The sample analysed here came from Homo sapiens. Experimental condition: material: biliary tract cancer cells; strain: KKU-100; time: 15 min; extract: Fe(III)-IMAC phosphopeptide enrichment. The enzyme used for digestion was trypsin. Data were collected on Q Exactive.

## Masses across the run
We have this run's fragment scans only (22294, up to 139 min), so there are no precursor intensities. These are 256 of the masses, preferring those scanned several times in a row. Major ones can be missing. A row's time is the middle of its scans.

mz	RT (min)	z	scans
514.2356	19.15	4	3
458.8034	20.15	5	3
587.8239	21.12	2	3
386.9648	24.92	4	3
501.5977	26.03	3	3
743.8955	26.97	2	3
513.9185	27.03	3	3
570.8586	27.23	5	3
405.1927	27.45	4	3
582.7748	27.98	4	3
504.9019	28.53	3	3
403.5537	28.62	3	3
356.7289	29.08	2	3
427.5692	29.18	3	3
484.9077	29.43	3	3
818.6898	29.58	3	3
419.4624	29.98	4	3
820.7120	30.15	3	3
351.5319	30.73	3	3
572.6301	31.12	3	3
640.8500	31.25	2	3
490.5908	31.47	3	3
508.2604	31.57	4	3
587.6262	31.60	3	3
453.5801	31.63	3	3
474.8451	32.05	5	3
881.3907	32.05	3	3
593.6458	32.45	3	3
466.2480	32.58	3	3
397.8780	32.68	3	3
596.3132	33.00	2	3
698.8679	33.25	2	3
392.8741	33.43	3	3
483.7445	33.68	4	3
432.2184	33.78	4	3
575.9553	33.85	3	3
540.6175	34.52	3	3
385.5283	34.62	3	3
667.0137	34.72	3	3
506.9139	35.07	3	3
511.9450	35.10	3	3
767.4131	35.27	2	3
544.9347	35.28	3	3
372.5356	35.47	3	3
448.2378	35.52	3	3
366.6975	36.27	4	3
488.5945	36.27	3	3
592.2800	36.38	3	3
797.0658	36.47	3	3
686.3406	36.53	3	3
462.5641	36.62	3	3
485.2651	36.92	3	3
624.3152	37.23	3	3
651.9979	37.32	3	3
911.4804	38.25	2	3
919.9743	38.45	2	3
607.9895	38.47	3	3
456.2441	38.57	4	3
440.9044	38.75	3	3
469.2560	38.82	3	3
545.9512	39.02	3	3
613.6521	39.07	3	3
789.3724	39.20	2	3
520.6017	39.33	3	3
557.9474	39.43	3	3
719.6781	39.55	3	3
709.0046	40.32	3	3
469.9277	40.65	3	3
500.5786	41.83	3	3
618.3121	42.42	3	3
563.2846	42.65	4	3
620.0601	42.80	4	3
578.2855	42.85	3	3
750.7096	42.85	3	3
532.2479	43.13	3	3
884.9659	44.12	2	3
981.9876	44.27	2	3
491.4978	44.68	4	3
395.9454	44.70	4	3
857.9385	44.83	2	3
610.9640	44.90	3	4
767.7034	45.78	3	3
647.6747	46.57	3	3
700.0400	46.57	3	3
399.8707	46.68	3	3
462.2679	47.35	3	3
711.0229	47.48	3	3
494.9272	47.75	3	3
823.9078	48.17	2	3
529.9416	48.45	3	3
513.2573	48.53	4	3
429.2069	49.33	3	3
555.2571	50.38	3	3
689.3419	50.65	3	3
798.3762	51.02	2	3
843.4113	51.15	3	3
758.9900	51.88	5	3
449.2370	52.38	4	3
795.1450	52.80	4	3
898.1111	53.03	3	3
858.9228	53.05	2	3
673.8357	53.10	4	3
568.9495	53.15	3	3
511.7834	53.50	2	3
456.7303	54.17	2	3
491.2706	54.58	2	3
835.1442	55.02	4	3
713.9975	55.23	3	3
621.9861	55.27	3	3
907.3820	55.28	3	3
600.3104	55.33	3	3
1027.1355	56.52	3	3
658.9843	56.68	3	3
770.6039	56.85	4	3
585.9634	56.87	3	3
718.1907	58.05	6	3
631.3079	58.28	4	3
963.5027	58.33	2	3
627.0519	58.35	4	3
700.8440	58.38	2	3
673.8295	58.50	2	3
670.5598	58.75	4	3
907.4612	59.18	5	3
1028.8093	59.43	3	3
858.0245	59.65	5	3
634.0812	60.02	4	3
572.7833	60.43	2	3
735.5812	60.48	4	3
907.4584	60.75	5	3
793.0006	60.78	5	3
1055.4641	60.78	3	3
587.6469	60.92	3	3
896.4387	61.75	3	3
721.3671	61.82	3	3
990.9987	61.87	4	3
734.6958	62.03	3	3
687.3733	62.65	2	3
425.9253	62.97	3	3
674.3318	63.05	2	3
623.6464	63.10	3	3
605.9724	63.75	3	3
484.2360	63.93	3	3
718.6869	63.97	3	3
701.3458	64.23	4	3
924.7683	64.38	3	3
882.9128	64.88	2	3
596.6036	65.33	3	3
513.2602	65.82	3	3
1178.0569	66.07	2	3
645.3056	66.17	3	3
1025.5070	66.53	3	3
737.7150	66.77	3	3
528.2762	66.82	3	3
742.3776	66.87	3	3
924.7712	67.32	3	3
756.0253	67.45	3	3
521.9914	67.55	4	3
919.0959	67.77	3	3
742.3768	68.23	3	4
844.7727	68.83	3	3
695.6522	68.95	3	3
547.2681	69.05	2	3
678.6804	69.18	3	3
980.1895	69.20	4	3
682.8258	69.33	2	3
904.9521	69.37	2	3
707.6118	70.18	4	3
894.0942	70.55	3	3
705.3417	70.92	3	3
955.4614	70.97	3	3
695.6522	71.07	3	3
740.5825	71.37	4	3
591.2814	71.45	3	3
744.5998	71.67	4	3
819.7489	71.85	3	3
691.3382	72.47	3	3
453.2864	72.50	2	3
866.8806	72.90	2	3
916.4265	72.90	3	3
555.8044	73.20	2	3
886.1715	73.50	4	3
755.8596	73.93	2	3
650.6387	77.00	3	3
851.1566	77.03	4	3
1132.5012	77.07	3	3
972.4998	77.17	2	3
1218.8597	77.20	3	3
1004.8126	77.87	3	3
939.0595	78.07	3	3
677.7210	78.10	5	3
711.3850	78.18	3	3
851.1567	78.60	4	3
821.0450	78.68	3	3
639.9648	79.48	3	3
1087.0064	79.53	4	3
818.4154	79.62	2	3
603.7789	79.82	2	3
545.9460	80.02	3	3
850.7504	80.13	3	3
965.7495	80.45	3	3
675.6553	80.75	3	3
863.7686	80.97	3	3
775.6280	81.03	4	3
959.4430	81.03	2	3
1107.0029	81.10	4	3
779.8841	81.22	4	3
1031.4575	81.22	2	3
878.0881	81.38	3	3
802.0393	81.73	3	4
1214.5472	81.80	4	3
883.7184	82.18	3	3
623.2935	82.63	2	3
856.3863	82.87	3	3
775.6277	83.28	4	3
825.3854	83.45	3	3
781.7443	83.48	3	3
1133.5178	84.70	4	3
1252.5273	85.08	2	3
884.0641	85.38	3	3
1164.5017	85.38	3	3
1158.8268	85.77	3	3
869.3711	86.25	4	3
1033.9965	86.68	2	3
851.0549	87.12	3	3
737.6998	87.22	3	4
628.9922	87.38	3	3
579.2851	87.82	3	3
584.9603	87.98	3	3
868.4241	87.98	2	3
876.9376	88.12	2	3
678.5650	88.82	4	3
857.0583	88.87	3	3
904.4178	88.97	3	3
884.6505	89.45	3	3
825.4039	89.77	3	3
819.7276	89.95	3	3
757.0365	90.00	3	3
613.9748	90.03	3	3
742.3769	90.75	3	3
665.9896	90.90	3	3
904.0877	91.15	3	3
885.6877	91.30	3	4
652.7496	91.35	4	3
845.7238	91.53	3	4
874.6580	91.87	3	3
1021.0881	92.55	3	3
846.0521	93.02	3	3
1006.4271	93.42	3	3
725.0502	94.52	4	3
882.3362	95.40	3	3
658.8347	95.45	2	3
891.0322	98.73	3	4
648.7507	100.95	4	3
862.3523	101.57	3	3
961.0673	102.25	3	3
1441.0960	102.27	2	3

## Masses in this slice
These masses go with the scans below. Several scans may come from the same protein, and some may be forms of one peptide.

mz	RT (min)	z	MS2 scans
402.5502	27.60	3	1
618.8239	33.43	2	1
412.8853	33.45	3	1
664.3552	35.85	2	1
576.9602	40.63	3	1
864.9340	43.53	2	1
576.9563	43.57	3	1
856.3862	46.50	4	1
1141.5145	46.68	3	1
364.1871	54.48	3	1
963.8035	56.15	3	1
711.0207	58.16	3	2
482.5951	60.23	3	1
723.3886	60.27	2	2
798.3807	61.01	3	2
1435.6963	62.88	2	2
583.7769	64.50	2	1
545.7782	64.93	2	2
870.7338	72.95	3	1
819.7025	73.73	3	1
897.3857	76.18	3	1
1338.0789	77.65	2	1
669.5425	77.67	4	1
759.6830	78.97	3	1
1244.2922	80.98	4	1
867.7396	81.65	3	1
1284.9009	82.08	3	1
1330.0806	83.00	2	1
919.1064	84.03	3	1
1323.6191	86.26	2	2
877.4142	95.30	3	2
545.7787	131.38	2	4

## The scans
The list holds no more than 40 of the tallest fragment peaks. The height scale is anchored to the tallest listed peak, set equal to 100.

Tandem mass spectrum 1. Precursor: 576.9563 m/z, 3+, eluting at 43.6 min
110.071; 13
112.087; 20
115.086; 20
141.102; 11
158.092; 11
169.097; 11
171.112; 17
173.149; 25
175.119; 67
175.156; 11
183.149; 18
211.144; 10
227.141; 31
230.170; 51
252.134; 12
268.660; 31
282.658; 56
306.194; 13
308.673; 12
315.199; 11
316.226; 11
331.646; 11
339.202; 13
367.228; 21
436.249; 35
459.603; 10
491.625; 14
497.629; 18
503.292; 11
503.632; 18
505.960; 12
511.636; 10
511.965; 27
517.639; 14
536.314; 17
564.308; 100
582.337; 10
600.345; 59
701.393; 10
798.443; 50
Interpreted peaks:
175.119  y1
503.292  y4
600.345  y5
701.393  y6
798.443  y7
367.228  b1
331.646  b3++
158.092  y1-NH3
582.337  y5-H2O
436.249  b2-H3PO4
564.308  b3-H3PO4
282.658  b3-H3PO4++
141.102  PA-CO internal
169.097  PA internal
183.149  PL-CO internal
211.144  PL internal
339.202  PLQ internal
110.071  imm(H)
112.087  imm(R-NH3)
230.170  cleaved tag
Proposed peptides:
1) (tmt)-HS(ph)QPATPTPLQSR, probability 90%
Protein: PDZ and LIM domain protein 7 (PDLIM7, Q9NR12)

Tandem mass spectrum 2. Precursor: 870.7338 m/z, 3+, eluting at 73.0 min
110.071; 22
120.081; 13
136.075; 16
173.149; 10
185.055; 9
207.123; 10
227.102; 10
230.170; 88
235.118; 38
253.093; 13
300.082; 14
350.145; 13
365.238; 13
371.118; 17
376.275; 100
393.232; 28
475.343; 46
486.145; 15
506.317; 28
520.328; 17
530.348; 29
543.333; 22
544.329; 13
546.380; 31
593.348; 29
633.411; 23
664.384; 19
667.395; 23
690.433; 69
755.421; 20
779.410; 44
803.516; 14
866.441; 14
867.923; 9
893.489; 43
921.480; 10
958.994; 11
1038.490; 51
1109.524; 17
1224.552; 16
Interpreted peaks:
376.275  y1
475.343  y2
546.380  y3
633.411  y4
690.433  y5
803.516  y6
393.232  b1
506.317  b2
593.348  b3
664.384  b4
779.410  b5
866.441  b6
1038.490  b8
1109.524  b9
1224.552  b10
365.238  a1
136.075  imm(Y)
230.170  cleaved tag
Proposed peptides:
1) (tmt)-YLSADSGDADDS(ph)DADLGSAVK(tmt), probability 99%
Protein: Transcription termination factor 1 (TTF1, Q15361)

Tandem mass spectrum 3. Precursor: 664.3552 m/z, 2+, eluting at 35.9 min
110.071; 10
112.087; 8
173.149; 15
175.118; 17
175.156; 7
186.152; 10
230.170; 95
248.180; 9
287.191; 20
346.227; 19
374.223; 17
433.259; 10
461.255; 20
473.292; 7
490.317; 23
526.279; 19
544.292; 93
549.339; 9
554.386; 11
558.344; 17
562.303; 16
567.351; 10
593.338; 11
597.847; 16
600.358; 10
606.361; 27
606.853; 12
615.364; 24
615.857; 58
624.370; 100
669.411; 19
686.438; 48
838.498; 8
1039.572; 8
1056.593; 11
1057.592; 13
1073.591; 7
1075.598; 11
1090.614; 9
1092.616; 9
Interpreted peaks:
490.317  y2
686.438  y4
287.191  b1
374.223  b2
461.255  b3
473.292  y2-NH3
669.411  y4-NH3
544.292  b4-H3PO4
549.339  b7-H3PO4++
346.227  a2
433.259  a3
615.364  parent-H3PO4++
554.386  PVK(tmt) internal
230.170  cleaved tag
Proposed peptides:
1) (tmt)-GSST(ph)PVK(tmt)N, probability 98%
Protein: Dynactin subunit 6 (DCTN6, O00399)

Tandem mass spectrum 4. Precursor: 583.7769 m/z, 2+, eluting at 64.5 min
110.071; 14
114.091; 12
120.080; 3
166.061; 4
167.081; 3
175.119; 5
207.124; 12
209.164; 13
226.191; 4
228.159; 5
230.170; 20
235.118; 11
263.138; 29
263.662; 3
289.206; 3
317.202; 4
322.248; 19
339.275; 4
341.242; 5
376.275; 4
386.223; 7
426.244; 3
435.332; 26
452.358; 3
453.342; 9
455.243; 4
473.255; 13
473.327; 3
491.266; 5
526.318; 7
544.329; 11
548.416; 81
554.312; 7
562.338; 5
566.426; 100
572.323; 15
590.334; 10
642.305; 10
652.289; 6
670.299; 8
Interpreted peaks:
263.138  y2
317.202  b1
670.299  b4
386.223  b2-H3PO4
473.255  b3-H3PO4
572.323  b4-H3PO4
652.289  b4-H2O
289.206  a1
642.305  a4
110.071  imm(H)
120.080  imm(F)
230.170  cleaved tag
Proposed peptides:
1) (tmt)-SS(ph)SVPHPF, probability 85%
2) (tmt)-SSS(ph)VPHPF, probability 10%
The peaks do not settle the modification site.
Protein: Rho guanine nucleotide exchange factor 16 (ARHGEF16, Q5VV41)

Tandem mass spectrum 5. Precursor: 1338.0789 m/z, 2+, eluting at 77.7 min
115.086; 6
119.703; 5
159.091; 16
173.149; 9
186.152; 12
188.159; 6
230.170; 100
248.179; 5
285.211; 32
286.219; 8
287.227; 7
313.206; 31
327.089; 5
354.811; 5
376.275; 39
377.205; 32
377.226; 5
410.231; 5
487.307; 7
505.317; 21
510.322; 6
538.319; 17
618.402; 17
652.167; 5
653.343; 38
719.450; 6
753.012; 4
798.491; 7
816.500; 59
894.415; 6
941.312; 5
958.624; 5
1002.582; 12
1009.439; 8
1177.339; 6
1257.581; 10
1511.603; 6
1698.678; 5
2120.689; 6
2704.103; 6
Interpreted peaks:
376.275  y1
505.317  y2
618.402  y3
719.450  y4
816.500  y5
1002.582  y6
377.205  b1
487.307  y2-H2O
798.491  y5-H2O
538.319  b3-CH4SO
653.343  b4-CH4SO
159.091  imm(W)
230.170  cleaved tag
Proposed peptides:
1) (tmt)-M(ox)PQDGS(ph)DDEDEEWPTLEK(tmt), probability 90%
Protein: Bystin (BYSL, Q13895)

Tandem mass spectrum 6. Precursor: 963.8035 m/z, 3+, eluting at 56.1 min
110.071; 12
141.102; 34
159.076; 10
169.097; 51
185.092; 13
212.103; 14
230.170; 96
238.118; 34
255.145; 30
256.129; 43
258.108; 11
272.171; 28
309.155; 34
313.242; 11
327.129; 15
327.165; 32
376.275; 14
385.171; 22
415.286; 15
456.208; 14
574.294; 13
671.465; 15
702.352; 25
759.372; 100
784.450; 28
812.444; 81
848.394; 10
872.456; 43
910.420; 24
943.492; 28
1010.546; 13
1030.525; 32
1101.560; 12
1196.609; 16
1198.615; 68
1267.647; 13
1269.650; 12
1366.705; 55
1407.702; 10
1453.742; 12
Interpreted peaks:
272.171  y2
574.294  y5
702.352  y7
759.372  y8
872.456  y9
943.492  y10
1030.525  y11
1101.560  y12
1198.615  y13
1269.650  y14
1366.705  y15
1453.742  y16
258.108  b3
910.420  b7
255.145  y2-NH3
327.129  b4-H3PO4
812.444  b7-H3PO4
1010.546  b9-H3PO4
1196.609  b11-H3PO4
1267.647  b12-H3PO4
141.102  PA-CO internal
159.076  TG internal
169.097  PA internal
185.092  SP internal
238.118  PTG-H2O internal
256.129  PTG internal
327.165  AASP internal
385.171  PTGE internal
415.286  GK(tmt) internal
456.208  PTGEA internal
230.170  cleaved tag
Proposed peptides:
1) (ac)-ASGS(ph)AGK(tmt)PTGEAASPAPASAIGGASSQPR, probability 95%
Protein: Talin rod domain-containing protein 1 (TLNRD1, Q9H1K6)

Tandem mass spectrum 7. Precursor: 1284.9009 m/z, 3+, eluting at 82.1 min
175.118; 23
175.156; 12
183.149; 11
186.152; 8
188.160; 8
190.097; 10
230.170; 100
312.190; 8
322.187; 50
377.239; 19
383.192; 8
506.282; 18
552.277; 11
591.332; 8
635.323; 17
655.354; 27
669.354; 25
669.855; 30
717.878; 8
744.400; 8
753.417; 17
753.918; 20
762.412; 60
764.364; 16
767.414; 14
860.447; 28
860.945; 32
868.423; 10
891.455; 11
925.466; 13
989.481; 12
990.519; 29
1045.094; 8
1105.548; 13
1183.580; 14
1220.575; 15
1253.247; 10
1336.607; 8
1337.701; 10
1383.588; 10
Interpreted peaks:
175.118  y1
322.187  y2
552.277  y4
762.412  y6
891.455  y7
990.519  y8
1105.548  y9
1220.575  y10
377.239  b1
506.282  b2
635.323  b3
764.364  b4
1337.701  b7
669.354  b7++
717.878  b8++
767.414  b9++
860.447  b11++
989.481  b13++
744.400  y6-H2O
312.190  PIT internal
383.192  PVAD internal
230.170  cleaved tag
669.855  b7++ isotope
860.945  b11++ isotope
Proposed peptides:
1) (tmt)-FEEESK(tmt)EPVADEEEEDS(ph)DDDVEPITEFR, probability 99%
Protein: Methylosome subunit pICln (CLNS1A, P54105)

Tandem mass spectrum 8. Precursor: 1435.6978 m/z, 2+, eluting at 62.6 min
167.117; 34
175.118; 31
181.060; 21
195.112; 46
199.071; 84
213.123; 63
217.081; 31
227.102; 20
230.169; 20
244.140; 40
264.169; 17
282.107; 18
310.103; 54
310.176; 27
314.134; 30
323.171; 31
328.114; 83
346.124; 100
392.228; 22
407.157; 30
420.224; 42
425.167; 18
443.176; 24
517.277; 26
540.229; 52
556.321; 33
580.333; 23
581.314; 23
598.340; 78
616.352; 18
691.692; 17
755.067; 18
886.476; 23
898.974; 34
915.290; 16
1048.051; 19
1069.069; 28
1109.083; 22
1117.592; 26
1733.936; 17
Interpreted peaks:
175.118  y1
217.081  b2
346.124  b3
443.176  b4
540.229  b5
244.140  y2-H3PO4
598.340  y5-H3PO4
199.071  b2-H2O
328.114  b3-H2O
425.167  b4-H2O
314.134  SEP internal
323.171  PPQ internal
420.224  PPPQ internal
517.277  PPPPQ internal
Proposed peptides:
1) (ac)-SSEPPPPPQPPTHQASVGLLDTPRS(ph)R, probability 60%
2) (ac)-SSEPPPPPQPPTHQASVGLLDT(ph)PRSR, probability 25%
3) something unlisted, probability 15%
The peaks do not settle the modification site.
Protein: Calcium-regulated heat-stable protein 1 (CARHSP1, Q9Y2V2)

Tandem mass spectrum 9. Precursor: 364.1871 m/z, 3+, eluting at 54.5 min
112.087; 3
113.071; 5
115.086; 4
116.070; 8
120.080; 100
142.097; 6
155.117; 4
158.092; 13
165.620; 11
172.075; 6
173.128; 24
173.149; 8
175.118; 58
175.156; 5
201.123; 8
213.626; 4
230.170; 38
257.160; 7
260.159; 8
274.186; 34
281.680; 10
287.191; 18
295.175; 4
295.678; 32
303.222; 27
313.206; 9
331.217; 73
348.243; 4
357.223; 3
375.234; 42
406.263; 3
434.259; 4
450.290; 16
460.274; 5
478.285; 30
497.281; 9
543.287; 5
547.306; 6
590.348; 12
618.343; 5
Interpreted peaks:
175.118  y1
274.186  y2
375.234  y3
331.217  b1
478.285  b2
158.092  y1-NH3
257.160  y2-NH3
357.223  y3-H2O
460.274  b2-H2O
547.306  b3-H3PO4
618.343  b4-H3PO4
303.222  a1
450.290  a2
173.128  TV-CO internal
201.123  TV internal
112.087  imm(R-NH3)
120.080  imm(F)
230.170  cleaved tag
Proposed peptides:
1) (tmt)-TFS(ph)ATVR, probability 98%
Protein: Calcium-regulated heat-stable protein 1 (CARHSP1, Q9Y2V2)

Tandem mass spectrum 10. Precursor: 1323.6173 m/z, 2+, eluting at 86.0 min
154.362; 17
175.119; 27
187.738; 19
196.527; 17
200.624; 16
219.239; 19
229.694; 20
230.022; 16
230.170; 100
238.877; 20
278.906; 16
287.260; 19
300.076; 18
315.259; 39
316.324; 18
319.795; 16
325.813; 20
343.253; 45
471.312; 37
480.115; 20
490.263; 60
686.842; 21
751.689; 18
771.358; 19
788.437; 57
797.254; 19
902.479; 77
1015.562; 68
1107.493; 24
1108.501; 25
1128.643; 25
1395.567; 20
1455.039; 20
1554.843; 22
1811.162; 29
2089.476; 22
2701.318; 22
Interpreted peaks:
175.119  y1
490.263  y4
1107.493  y9
343.253  b1
471.312  b2
788.437  b5
902.479  b6
1015.562  b7
1128.643  b8
315.259  a1
230.170  cleaved tag
1108.501  y9 isotope
Proposed peptides:
1) (tmt)-LQTTDNLLPM(ox)S(ph)PEEFDEVSR, probability 90%
Protein: Signal transducer and activator of transcription 1-alpha/beta (STAT1, P42224)

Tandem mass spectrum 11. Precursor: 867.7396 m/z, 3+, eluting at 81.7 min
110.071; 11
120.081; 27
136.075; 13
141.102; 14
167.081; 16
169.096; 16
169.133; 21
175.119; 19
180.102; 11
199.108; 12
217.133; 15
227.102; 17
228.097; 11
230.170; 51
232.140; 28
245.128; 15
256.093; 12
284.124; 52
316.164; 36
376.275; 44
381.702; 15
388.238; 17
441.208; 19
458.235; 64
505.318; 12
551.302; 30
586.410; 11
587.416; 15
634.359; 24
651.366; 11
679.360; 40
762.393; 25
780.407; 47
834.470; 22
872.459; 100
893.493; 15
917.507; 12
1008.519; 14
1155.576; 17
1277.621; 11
Interpreted peaks:
175.119  y1
232.140  y2
458.235  y4
872.459  y8
1155.576  y11
388.238  b2
551.302  b3
679.360  b4
780.407  b5
893.493  b6
1008.519  b7
441.208  y4-NH3
762.393  b5-H2O
1277.621  b10-H3PO4
651.366  a4
141.102  AP-CO internal
169.096  AP internal
199.108  PE-CO internal
217.133  PF-CO internal
227.102  PE internal
245.128  PF internal
284.124  PAD internal
316.164  PFA internal
120.081  imm(F)
136.075  imm(Y)
230.170  cleaved tag
Proposed peptides:
1) (tmt)-SAYQTIDS(ph)AEAPADPFAVPEGR, probability 99%
Protein: Type-1 angiotensin II receptor-associated protein (AGTRAP, Q6RW13)

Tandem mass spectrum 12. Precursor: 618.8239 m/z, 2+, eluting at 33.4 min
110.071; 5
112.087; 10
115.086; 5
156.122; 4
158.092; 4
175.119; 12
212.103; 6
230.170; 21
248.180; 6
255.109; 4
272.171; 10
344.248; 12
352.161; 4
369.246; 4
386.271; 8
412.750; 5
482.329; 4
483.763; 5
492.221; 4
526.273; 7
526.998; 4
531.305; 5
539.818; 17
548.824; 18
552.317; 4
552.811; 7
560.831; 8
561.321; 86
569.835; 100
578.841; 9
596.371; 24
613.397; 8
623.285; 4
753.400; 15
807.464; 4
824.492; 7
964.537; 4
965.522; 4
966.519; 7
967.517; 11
Interpreted peaks:
175.119  y1
386.271  b1
613.397  b3
824.492  b5
412.750  b5++
158.092  y1-NH3
526.273  y5-H3PO4
753.400  y7-H3PO4
482.329  b2-NH3
596.371  b3-NH3
807.464  b5-NH3
569.835  parent-H3PO4++
212.103  NP internal
112.087  imm(R-NH3)
230.170  cleaved tag
Proposed peptides:
1) (tmt)-RLNPNAS(ph)R, probability 98%
Protein: RNA-binding protein NOB1 (NOB1, Q9ULX3)

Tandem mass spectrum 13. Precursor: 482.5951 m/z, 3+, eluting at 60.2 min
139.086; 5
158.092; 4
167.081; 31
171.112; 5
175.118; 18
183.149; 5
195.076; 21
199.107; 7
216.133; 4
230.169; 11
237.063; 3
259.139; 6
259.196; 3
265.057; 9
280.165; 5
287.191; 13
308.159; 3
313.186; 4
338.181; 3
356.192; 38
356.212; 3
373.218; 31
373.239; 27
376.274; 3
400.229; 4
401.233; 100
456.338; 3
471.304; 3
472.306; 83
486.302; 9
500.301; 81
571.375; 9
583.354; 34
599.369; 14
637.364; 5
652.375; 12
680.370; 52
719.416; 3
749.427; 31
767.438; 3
Interpreted peaks:
175.118  y1
373.218  y3
486.302  y4
583.354  y5
287.191  b1
401.233  b2
500.301  b3
599.369  b4
158.092  y1-NH3
259.139  y2-NH3
356.192  y3-NH3
652.375  y6-H3PO4
749.427  y7-H3PO4
259.196  a1
373.239  a2
472.306  a3
571.375  a4
171.112  PT-CO internal
199.107  PT internal
237.063  PS(ph)-CO internal
265.057  PS(ph) internal
313.186  NVV internal
230.169  cleaved tag
Proposed peptides:
1) (tmt)-GNVVPS(ph)PLPTR, probability 99%
Protein: Calcium-regulated heat-stable protein 1 (CARHSP1, Q9Y2V2)

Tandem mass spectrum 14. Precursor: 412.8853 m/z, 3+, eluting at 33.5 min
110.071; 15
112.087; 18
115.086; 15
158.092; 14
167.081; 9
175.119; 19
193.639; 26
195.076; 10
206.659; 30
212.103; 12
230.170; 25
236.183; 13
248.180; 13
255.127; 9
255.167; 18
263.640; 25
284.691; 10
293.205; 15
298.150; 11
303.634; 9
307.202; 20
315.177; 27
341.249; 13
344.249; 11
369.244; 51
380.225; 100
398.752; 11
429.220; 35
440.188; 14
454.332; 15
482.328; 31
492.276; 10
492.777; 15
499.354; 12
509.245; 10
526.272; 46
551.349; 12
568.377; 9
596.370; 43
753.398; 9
Interpreted peaks:
175.119  y1
193.639  b1++
499.354  b2
307.202  b3++
158.092  y1-NH3
315.177  y3-H3PO4
429.220  y4-H3PO4
526.272  y5-H3PO4
263.640  y5-H3PO4++
753.398  y7-H3PO4
482.328  b2-NH3
596.370  b3-NH3
380.225  parent-H3PO4+++
212.103  NP internal
112.087  imm(R-NH3)
230.170  cleaved tag
Proposed peptides:
1) (tmt)-RLNPNAS(ph)R, probability 99%
Protein: RNA-binding protein NOB1 (NOB1, Q9ULX3)

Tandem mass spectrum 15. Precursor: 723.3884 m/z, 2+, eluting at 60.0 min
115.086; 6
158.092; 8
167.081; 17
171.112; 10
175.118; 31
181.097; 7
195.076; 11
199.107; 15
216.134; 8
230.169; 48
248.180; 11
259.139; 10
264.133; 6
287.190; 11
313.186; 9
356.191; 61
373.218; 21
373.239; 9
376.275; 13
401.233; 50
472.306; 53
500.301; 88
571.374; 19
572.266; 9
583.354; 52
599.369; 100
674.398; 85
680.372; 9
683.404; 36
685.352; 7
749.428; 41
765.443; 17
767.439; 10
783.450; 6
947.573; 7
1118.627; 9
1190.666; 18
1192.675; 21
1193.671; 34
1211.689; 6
Same neutral mass as scan 13, in a different charge state and at about the same time. Shared peaks include that scan's b1, b2, b3, b4, y1, y3 and y5.
Interpreted peaks:
175.118  y1
373.218  y3
583.354  y5
287.190  b1
401.233  b2
500.301  b3
599.369  b4
158.092  y1-NH3
259.139  y2-NH3
356.191  y3-NH3
749.428  y7-H3PO4
765.443  b6-H3PO4
373.239  a2
472.306  a3
571.374  a4
674.398  parent-H3PO4++
171.112  PT-CO internal
181.097  PT-H2O internal
199.107  PT internal
313.186  NVV internal
230.169  cleaved tag
Proposed peptides:
1) (tmt)-GNVVPS(ph)PLPTR, probability 99%
Protein: Calcium-regulated heat-stable protein 1 (CARHSP1, Q9Y2V2)

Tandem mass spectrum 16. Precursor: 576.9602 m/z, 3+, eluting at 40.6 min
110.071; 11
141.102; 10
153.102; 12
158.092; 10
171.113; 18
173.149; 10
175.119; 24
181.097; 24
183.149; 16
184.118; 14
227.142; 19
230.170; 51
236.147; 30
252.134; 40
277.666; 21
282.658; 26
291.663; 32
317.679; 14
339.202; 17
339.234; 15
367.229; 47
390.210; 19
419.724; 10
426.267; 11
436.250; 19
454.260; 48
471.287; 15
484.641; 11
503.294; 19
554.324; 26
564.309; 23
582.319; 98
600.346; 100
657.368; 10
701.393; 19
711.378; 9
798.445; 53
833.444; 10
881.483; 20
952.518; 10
The same precursor as scan 1, but 3 min earlier. A modification may sit on another residue here, which would move the fragments between the two sites. Recurring here: that scan's b1, y1, y4, y5, y6 and y7.
Interpreted peaks:
175.119  y1
390.210  y3
503.294  y4
600.346  y5
701.393  y6
798.445  y7
367.229  b1
184.118  b1++
454.260  b2
582.319  b3
291.663  b3++
158.092  y1-NH3
881.483  y8-H3PO4
952.518  y9-H3PO4
436.250  b2-H2O
564.309  b3-H2O
282.658  b3-H2O++
833.444  b6-H3PO4
339.234  a1
426.267  a2
554.324  a3
339.202  PLQ internal
110.071  imm(H)
230.170  cleaved tag
Proposed peptides:
1) (tmt)-HSQPAT(ph)PTPLQSR, probability 99%
Protein: PDZ and LIM domain protein 7 (PDLIM7, Q9NR12)

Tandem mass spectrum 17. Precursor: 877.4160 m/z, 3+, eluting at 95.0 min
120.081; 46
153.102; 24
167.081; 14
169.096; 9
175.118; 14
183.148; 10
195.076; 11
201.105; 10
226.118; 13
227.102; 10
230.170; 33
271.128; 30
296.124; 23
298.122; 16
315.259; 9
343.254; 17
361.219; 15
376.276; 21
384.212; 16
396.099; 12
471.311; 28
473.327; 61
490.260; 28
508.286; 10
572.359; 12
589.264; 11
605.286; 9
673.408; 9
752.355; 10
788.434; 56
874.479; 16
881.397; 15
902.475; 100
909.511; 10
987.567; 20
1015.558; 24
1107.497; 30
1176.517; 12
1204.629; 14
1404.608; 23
Against scan 10, this peptide measures about 15.99 Da lighter. Shared peaks include scan 10's b1, b2, b5, b6, b7, y1, y4 and y9.
Interpreted peaks:
175.118  y1
361.219  y3
490.260  y4
605.286  y5
752.355  y6
881.397  y7
1107.497  y9
343.254  b1
471.311  b2
572.359  b3
673.408  b4
788.434  b5
902.475  b6
1015.558  b7
1176.517  y10-H3PO4
1404.608  y12-H3PO4
315.259  a1
874.479  a6
987.567  a7
227.102  PE internal
396.099  PMS(ph) internal
120.081  imm(F)
230.170  cleaved tag
Proposed peptides:
1) (tmt)-LQTTDNLLPMS(ph)PEEFDEVSR, probability 99%
Protein: Signal transducer and activator of transcription 1-alpha/beta (STAT1, P42224)

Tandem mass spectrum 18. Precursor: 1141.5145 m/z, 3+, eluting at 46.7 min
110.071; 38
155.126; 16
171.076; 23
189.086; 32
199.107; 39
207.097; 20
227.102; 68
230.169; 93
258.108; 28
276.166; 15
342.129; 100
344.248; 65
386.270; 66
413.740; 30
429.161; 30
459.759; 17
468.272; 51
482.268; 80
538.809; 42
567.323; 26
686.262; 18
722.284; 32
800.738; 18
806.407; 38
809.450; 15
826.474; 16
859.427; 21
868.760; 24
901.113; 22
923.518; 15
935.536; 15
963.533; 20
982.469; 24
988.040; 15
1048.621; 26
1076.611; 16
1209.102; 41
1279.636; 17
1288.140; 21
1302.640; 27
Interpreted peaks:
207.097  y2
722.284  y7
386.270  b1
826.474  b6
413.740  b6++
963.533  b7
482.268  b7++
1076.611  b8
538.809  b8++
567.323  b9++
923.518  b13++
988.040  b14++
189.086  y2-H2O
809.450  b6-NH3
1209.102  b18-H3PO4++
935.536  a7
1048.621  a8
342.129  PED internal
429.161  PEDS internal
110.071  imm(H)
230.169  cleaved tag
Proposed peptides:
1) (tmt)-RPGTQGHLGPEK(tmt)EEEES(ph)DGEPEDSSTS, probability 90%
Protein: DIS3-like exonuclease 2 (DIS3L2, Q8IYB7)

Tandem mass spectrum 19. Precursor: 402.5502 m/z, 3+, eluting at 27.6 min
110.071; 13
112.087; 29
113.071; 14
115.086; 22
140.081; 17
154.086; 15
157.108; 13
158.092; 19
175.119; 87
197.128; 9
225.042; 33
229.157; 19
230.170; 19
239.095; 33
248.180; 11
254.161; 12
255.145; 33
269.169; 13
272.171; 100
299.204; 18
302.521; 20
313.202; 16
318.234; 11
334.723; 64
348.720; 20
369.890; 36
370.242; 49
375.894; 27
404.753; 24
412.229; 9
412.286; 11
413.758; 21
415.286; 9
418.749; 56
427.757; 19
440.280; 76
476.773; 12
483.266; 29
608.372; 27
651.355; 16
Interpreted peaks:
175.119  y1
272.171  y2
229.157  b2++
313.202  b4++
348.720  b5++
157.108  y1-H2O
158.092  y1-NH3
254.161  y2-H2O
255.145  y2-NH3
412.229  y4-H3PO4
483.266  y5-H3PO4
651.355  y7-H3PO4
440.280  b2-NH3
269.169  b3-NH3++
608.372  b4-NH3
418.749  b7-H3PO4++
369.890  parent-H3PO4+++
112.087  imm(R-NH3)
230.170  cleaved tag
Proposed peptides:
1) (tmt)-ARPAAAS(ph)PR, probability 99%
Protein: LEM domain-containing protein 2 (LEMD2, Q8NC56)

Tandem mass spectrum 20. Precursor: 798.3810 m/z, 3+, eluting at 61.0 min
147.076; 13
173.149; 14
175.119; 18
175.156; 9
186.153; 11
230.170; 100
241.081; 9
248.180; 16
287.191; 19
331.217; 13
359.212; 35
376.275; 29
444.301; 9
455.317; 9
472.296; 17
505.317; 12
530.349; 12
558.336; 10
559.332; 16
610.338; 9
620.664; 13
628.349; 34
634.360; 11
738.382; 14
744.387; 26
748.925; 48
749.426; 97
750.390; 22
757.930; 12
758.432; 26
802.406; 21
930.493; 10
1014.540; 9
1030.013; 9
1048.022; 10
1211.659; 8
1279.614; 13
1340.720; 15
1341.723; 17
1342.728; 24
Interpreted peaks:
376.275  y1
359.212  b1
472.296  b2
559.332  b3
530.349  y3-CH4SO
1279.614  y9-CH4SO
628.349  b4-H3PO4
331.217  a1
444.301  a2
230.170  cleaved tag
Proposed peptides:
1) (tmt)-EISS(ph)PARPC(cam)SFEEAM(ox)K(tmt), probability 80%
2) (tmt)-EISSPARPC(cam)S(ph)FEEAM(ox)K(tmt), probability 5%
The peaks do not settle the modification site.
Protein: Nuclear factor of activated T-cells 5 (NFAT5, O94916)

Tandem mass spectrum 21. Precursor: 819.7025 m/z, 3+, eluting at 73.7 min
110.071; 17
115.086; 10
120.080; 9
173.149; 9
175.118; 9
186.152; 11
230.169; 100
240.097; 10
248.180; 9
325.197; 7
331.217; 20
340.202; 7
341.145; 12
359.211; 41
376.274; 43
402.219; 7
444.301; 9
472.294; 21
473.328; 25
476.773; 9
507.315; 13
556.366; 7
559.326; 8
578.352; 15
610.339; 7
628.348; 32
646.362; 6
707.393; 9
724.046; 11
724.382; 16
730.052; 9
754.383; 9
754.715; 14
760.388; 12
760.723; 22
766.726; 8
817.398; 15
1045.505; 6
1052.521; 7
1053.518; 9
Interpreted peaks:
376.274  y1
507.315  y2
578.352  y3
707.393  y4
359.211  b1
472.294  b2
559.326  b3
1052.521  y7-H3PO4
817.398  y12-H3PO4++
628.348  b4-H3PO4
476.773  b7-H3PO4++
331.217  a1
444.301  a2
325.197  PAR internal
120.080  imm(F)
230.169  cleaved tag
1053.518  y7-H3PO4 isotope
Proposed peptides:
1) (tmt)-EISS(ph)PARPC(cam)S(ph)FEEAMK(tmt), probability 99%
Protein: Nuclear factor of activated T-cells 5 (NFAT5, O94916)

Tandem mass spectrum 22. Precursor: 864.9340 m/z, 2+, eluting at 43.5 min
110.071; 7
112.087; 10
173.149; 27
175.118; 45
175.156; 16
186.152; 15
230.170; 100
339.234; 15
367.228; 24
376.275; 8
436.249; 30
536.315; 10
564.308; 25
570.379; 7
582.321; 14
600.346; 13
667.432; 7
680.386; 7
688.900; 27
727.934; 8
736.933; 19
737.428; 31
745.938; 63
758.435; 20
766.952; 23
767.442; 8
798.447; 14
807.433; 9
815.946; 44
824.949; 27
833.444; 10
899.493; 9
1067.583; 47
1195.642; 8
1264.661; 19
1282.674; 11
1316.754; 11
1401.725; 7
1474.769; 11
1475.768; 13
The same neutral mass as scan 16, at another charge, but 3 min later. A modification may sit on another residue here, which would move the fragments between the two sites. The peaks in common include that scan's b1, y1, y5 and y7.
Interpreted peaks:
175.118  y1
600.346  y5
798.447  y7
899.493  y8
1067.583  y10
1195.642  y11
367.228  b1
1264.661  y12-H3PO4
436.249  b2-H3PO4
564.308  b3-H3PO4
833.444  b6-H3PO4
339.234  a1
815.946  parent-H3PO4++
110.071  imm(H)
112.087  imm(R-NH3)
230.170  cleaved tag
Proposed peptides:
1) (tmt)-HS(ph)QPATPTPLQSR, probability 99%
Protein: PDZ and LIM domain protein 7 (PDLIM7, Q9NR12)

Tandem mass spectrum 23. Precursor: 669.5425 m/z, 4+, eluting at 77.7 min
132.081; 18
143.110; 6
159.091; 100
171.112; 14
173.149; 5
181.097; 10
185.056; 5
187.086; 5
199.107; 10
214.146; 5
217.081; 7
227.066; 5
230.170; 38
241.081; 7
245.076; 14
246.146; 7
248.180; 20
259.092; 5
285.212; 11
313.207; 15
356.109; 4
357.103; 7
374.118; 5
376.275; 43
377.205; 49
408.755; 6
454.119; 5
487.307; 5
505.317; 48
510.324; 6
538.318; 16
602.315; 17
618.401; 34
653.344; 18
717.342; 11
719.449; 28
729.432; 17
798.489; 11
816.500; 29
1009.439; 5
The same neutral mass as scan 5, in a different charge state and at about the same time. The peaks in common include that scan's b1, y1, y2, y3, y4 and y5.
Interpreted peaks:
376.275  y1
505.317  y2
618.401  y3
719.449  y4
816.500  y5
408.755  y5++
377.205  b1
602.315  b3
717.342  b4
487.307  y2-H2O
798.489  y5-H2O
538.318  b3-CH4SO
653.344  b4-CH4SO
171.112  PT-CO internal
181.097  PT-H2O internal
199.107  PT internal
217.081  DE-CO internal
227.066  DE-H2O internal
241.081  EE-H2O internal
245.076  DE internal
259.092  EE internal
356.109  EDE-H2O internal
374.118  EDE internal
159.091  imm(W)
230.170  cleaved tag
Proposed peptides:
1) (tmt)-M(ox)PQDGS(ph)DDEDEEWPTLEK(tmt), probability 90%
Protein: Bystin (BYSL, Q13895)

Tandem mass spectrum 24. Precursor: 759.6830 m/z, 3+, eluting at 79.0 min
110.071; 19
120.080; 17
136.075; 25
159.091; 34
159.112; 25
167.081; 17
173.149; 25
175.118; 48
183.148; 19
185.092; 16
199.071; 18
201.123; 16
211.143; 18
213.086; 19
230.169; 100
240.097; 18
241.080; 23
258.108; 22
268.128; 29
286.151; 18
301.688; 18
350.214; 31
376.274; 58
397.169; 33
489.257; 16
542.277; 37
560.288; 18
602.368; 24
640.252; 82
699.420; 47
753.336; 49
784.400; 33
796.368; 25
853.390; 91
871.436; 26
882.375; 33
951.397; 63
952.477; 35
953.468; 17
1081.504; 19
Interpreted peaks:
175.118  y1
489.257  y3
796.368  y6
853.390  y7
952.477  y8
1081.504  y9
397.169  b1
640.252  b3
753.336  b4
882.375  b5
286.151  y2-NH3
542.277  b3-H3PO4
784.400  b5-H3PO4
871.436  b6-H3PO4
951.397  b6-H2O
240.097  QE-H2O internal
258.108  QE internal
136.075  imm(Y)
159.091  imm(W)
230.169  cleaved tag
Proposed peptides:
1) (tmt)-S(ph)QDLESVQEVGGSYWQR, probability 99%
Protein: HEAT repeat-containing protein 1 (HEATR1, Q9H583)

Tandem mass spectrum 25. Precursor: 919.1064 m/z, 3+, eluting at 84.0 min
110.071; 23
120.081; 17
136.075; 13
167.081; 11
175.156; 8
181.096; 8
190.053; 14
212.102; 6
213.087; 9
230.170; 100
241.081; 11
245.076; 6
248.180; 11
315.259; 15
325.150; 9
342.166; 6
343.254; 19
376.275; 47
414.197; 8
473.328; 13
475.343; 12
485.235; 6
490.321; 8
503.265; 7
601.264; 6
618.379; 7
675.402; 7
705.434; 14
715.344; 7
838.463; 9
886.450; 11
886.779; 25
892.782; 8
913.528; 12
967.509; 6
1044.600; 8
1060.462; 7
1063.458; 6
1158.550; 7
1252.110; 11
Interpreted peaks:
376.275  y1
705.434  y4
715.344  y9++
343.254  b1
490.321  b2
618.379  b3
675.402  b4
838.463  b5
967.509  b6
1060.462  y15-H2O++
315.259  a1
886.450  parent-H3PO4+++
120.081  imm(F)
136.075  imm(Y)
230.170  cleaved tag
886.779  parent-H3PO4+++ isotope
Proposed peptides:
1) (tmt)-LFQGYETEEREET(ph)ELSEK(tmt), probability 60%
2) (tmt)-LFQGYET(ph)EEREETELSEK(tmt), probability 35%
The peaks do not settle the modification site.
Protein: Male-specific lethal 1 homolog (MSL1, Q68DK7)

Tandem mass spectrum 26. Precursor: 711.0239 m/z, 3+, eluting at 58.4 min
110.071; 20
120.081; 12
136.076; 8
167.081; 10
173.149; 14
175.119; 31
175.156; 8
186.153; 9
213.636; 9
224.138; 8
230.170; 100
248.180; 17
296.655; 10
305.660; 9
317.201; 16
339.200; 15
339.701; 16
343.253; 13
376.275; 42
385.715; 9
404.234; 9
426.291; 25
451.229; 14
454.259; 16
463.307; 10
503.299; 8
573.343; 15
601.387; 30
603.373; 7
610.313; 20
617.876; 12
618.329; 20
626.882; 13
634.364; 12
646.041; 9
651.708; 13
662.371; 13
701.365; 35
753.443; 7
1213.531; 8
Interpreted peaks:
376.275  y1
601.387  y3
317.201  b1
404.234  b2
503.299  b3
618.329  b4
617.876  y9-H3PO4++
701.365  b5-H3PO4
230.170  cleaved tag
Proposed peptides:
1) (tmt)-SSVDT(ph)PPRLST(ph)PQK(tmt), probability 80%
2) (tmt)-SSVDT(ph)PPRLS(ph)TPQK(tmt), probability 15%
The peaks do not settle the modification site.
Protein: Male-specific lethal 1 homolog (MSL1, Q68DK7)

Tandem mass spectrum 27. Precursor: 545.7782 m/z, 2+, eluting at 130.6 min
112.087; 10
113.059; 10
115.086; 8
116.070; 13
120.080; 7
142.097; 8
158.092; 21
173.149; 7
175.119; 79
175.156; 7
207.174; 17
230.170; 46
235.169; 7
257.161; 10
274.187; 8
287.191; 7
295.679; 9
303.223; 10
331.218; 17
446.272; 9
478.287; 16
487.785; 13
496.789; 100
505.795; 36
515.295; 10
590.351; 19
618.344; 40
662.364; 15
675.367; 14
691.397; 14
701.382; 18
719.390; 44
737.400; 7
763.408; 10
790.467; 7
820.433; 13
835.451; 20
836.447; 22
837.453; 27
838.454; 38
Same neutral mass as scan 9, at another charge, but 76 min later. The peaks in common include scan 9's b1, b2, y1 and y2.
Interpreted peaks:
175.119  y1
274.187  y2
446.272  y4
331.218  b1
478.287  b2
158.092  y1-NH3
257.161  y2-NH3
515.295  y5-H3PO4
662.364  y6-H3PO4
618.344  b4-H3PO4
719.390  b5-H3PO4
303.223  a1
496.789  parent-H3PO4++
112.087  imm(R-NH3)
120.080  imm(F)
230.170  cleaved tag
Proposed peptides:
1) (tmt)-TFS(ph)ATVR, probability 95%
2) (tmt)-TFSAT(ph)VR, probability 5%
The peaks do not settle the modification site.
Protein: Calcium-regulated heat-stable protein 1 (CARHSP1, Q9Y2V2)

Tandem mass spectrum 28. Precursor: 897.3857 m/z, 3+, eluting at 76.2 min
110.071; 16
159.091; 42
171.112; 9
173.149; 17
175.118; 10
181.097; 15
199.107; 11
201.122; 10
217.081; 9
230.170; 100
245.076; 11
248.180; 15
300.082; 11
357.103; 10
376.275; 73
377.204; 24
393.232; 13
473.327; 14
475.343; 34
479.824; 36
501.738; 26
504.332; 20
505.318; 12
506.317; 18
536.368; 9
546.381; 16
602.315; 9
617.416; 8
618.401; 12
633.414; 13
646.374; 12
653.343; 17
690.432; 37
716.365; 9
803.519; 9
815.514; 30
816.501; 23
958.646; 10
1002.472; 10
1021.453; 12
Interpreted peaks:
376.275  y1
475.343  y2
546.381  y3
633.414  y4
690.432  y5
803.519  y6
393.232  b1
506.317  b2
646.374  b4-H3PO4
230.170  cleaved tag
Proposed peptides:
1) (tmt)-YLS(ph)ADS(ph)GDADDSDADLGSAVK(tmt), probability 45%
2) (tmt)-YLSADS(ph)GDADDS(ph)DADLGSAVK(tmt), probability 25%
3) (tmt)-YLS(ph)ADSGDADDS(ph)DADLGSAVK(tmt), probability 20%
The peaks do not settle the modification site.
Protein: Transcription termination factor 1 (TTF1, Q15361)

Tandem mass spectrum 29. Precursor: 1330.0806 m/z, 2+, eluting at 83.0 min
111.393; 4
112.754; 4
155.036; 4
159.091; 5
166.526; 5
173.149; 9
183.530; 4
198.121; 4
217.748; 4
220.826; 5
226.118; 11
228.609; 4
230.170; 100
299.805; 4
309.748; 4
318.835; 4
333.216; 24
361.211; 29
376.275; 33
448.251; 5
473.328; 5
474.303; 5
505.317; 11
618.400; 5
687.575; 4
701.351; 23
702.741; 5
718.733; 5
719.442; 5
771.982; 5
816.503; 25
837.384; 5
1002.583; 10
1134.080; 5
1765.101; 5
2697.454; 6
Compared with scan 23, the neutral mass is about 15.99 Da lighter. Recurring here: that scan's y1, y2, y3, y4 and y5. Moved by the same mass: scan 23's b1 to 361.211, b4 to 701.351.
Interpreted peaks:
376.275  y1
505.317  y2
618.400  y3
719.442  y4
816.503  y5
1002.583  y6
361.211  b1
701.351  b4
333.216  a1
198.121  PQ-CO internal
226.118  PQ internal
159.091  imm(W)
230.170  cleaved tag
Proposed peptides:
1) (tmt)-MPQDGS(ph)DDEDEEWPTLEK(tmt), probability 90%
Protein: Bystin (BYSL, Q13895)

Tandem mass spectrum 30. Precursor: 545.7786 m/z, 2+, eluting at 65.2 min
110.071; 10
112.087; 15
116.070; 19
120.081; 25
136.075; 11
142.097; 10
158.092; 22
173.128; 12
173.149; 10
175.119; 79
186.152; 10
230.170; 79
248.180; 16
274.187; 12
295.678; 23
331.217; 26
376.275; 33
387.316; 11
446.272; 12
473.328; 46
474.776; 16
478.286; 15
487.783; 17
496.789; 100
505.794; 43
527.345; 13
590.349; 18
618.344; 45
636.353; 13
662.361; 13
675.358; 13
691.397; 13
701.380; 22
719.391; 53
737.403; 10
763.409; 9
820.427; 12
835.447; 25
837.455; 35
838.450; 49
Same precursor as scan 27, but 65 min earlier. The peaks in common include that scan's b1, b2, y1, y2 and y4.
Interpreted peaks:
175.119  y1
274.187  y2
446.272  y4
331.217  b1
478.286  b2
158.092  y1-NH3
662.361  y6-H3PO4
618.344  b4-H3PO4
719.391  b5-H3PO4
496.789  parent-H3PO4++
112.087  imm(R-NH3)
120.081  imm(F)
230.170  cleaved tag
Proposed peptides:
1) (tmt)-TFS(ph)ATVR, probability 70%
2) (tmt)-TFSAT(ph)VR, probability 30%
The peaks do not settle the modification site.
Protein: Calcium-regulated heat-stable protein 1 (CARHSP1, Q9Y2V2)

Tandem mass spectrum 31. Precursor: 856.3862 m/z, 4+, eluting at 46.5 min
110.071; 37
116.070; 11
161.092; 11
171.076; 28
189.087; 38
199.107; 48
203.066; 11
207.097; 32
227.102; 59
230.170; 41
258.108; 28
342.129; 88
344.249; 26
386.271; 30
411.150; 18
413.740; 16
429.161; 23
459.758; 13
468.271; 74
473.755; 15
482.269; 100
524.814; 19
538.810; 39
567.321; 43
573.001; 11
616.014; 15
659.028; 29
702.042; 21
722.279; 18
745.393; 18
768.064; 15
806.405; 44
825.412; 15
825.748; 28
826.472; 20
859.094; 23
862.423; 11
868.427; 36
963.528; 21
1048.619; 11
Same neutral mass as scan 18, in a different charge state and at about the same time. Shared peaks include that scan's b6, b6++, b7, b7++, b8++, b9++, y2 and y7.
Interpreted peaks:
207.097  y2
722.279  y7
386.271  b1
826.472  b6
413.740  b6++
963.528  b7
482.269  b7++
538.810  b8++
567.321  b9++
573.001  b12+++
616.014  b13+++
659.028  b14+++
702.042  b15+++
189.087  y2-H2O
473.755  b7-NH3++
199.107  PE-CO internal
203.066  DS internal
227.102  PE internal
342.129  PED internal
429.161  PEDS internal
745.393  EK(tmt)EE internal
110.071  imm(H)
230.170  cleaved tag
Proposed peptides:
1) (tmt)-RPGTQGHLGPEK(tmt)EEEES(ph)DGEPEDSSTS, probability 80%
2) something unlisted, probability 20%
Protein: DIS3-like exonuclease 2 (DIS3L2, Q8IYB7), if the peptide is right

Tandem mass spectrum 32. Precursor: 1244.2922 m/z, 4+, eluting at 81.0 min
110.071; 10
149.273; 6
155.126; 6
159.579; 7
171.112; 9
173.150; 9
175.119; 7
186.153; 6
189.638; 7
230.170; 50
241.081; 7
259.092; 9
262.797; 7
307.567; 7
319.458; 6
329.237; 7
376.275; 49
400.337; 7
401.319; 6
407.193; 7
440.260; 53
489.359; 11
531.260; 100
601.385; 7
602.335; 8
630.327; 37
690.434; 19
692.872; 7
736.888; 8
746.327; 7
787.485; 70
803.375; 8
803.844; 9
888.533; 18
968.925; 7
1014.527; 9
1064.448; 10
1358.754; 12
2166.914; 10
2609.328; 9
Interpreted peaks:
376.275  y1
489.359  y2
690.434  y4
787.485  y5
888.533  y6
1358.754  y11
531.260  b3
630.327  b4
602.335  a4
241.081  EE-H2O internal
259.092  EE internal
230.170  cleaved tag
Proposed peptides:
1) (tmt)-GEDVPS(ph)EEEEEEENGFEDRK(tmt)DDS(ph)DDDGGGWITPSNIK(tmt) selected as M+1, probability 35%
2) (tmt)-GEDVPS(ph)EEEEEEEN(deam)GFEDRK(tmt)DDS(ph)DDDGGGWITPSNIK(tmt), probability 25%
3) something unlisted, probability 40%
Either deamidation, or the instrument picked a heavier isotope.
Protein: RNA-binding protein NOB1 (NOB1, Q9ULX3), if the peptide is right

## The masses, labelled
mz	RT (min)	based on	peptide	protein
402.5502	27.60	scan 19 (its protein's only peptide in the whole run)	(tmt)-ARPAAAS(ph)PR	LEMD2 (rests on one peptide)
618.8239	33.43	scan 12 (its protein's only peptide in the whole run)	(tmt)-RLNPNAS(ph)R	NOB1 (rests on one peptide)
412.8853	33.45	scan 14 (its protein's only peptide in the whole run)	(tmt)-RLNPNAS(ph)R	NOB1 (rests on one peptide)
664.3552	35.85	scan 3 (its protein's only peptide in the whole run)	(tmt)-GSST(ph)PVK(tmt)N	DCTN6 (rests on one peptide)
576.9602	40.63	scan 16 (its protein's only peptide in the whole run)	(tmt)-HSQPAT(ph)PTPLQSR	PDLIM7 (rests on one peptide)
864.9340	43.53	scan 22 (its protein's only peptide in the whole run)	(tmt)-HS(ph)QPATPTPLQSR	PDLIM7 (rests on one peptide)
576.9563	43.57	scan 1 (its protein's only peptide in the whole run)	(tmt)-HS(ph)QPATPTPLQSR	PDLIM7 (rests on one peptide)
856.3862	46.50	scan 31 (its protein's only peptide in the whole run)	(tmt)-RPGTQGHLGPEK(tmt)EEEES(ph)DGEPEDSSTS (uncertain)	DIS3L2, if the peptide is right (rests on one peptide)
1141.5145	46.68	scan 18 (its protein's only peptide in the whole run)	(tmt)-RPGTQGHLGPEK(tmt)EEEES(ph)DGEPEDSSTS	DIS3L2 (rests on one peptide)
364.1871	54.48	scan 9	(tmt)-TFS(ph)ATVR	CARHSP1
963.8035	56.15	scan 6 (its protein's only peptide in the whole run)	(ac)-ASGS(ph)AGK(tmt)PTGEAASPAPASAIGGASSQPR	TLNRD1 (rests on one peptide)
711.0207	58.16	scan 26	(tmt)-SSVDT(ph)PPRLST(ph)PQK(tmt) (site uncertain)	MSL1
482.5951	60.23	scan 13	(tmt)-GNVVPS(ph)PLPTR	CARHSP1
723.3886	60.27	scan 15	(tmt)-GNVVPS(ph)PLPTR	CARHSP1
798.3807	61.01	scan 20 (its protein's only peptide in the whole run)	(tmt)-EISS(ph)PARPC(cam)SFEEAM(ox)K(tmt) (site uncertain)	NFAT5 (rests on one peptide)
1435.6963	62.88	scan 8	(ac)-SSEPPPPPQPPTHQASVGLLDTPRS(ph)R (site uncertain)	CARHSP1
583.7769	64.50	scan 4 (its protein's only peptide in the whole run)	(tmt)-SS(ph)SVPHPF (site uncertain)	ARHGEF16 (rests on one peptide)
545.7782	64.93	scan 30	(tmt)-TFS(ph)ATVR (site uncertain)	CARHSP1
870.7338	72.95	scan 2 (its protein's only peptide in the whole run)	(tmt)-YLSADSGDADDS(ph)DADLGSAVK(tmt)	TTF1 (rests on one peptide)
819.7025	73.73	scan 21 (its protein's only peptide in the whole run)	(tmt)-EISS(ph)PARPC(cam)S(ph)FEEAMK(tmt)	NFAT5 (rests on one peptide)
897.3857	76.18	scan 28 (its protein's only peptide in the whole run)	(tmt)-YLS(ph)ADS(ph)GDADDSDADLGSAVK(tmt) (site uncertain)	TTF1 (rests on one peptide)
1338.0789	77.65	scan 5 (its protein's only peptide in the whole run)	(tmt)-M(ox)PQDGS(ph)DDEDEEWPTLEK(tmt)	BYSL (rests on one peptide)
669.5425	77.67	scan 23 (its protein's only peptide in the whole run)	(tmt)-M(ox)PQDGS(ph)DDEDEEWPTLEK(tmt)	BYSL (rests on one peptide)
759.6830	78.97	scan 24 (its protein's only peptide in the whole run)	(tmt)-S(ph)QDLESVQEVGGSYWQR	HEATR1 (rests on one peptide)
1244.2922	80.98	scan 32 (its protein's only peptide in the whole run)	(tmt)-GEDVPS(ph)EEEEEEENGFEDRK(tmt)DDS(ph)DDDGGGWITPSNIK(tmt) selected as M+1 (only a guess)	NOB1, if the peptide is right (rests on one peptide)
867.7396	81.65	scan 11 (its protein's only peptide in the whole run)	(tmt)-SAYQTIDS(ph)AEAPADPFAVPEGR	AGTRAP (rests on one peptide)
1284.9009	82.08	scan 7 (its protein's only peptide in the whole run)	(tmt)-FEEESK(tmt)EPVADEEEEDS(ph)DDDVEPITEFR	CLNS1A (rests on one peptide)
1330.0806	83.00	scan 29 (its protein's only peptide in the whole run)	(tmt)-MPQDGS(ph)DDEDEEWPTLEK(tmt)	BYSL (rests on one peptide)
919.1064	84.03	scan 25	(tmt)-LFQGYETEEREET(ph)ELSEK(tmt) (site uncertain)	MSL1
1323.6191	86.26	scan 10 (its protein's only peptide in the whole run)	(tmt)-LQTTDNLLPM(ox)S(ph)PEEFDEVSR	STAT1 (rests on one peptide)
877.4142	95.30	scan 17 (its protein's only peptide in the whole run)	(tmt)-LQTTDNLLPMS(ph)PEEFDEVSR	STAT1 (rests on one peptide)
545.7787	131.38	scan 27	(tmt)-TFS(ph)ATVR (site uncertain)	CARHSP1

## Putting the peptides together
- Scans 8, 9, 13, 15, 27 and 30: 3 peptides of Calcium-regulated heat-stable protein 1 (CARHSP1, Q9Y2V2). These scans cover residues 2-27, 36-46 and 50-56 of its 147 residues.
- Scans 25 and 26: 2 peptides of Male-specific lethal 1 homolog (MSL1, Q68DK7). These scans cover residues 282-299 and 392-405 of its 614 residues.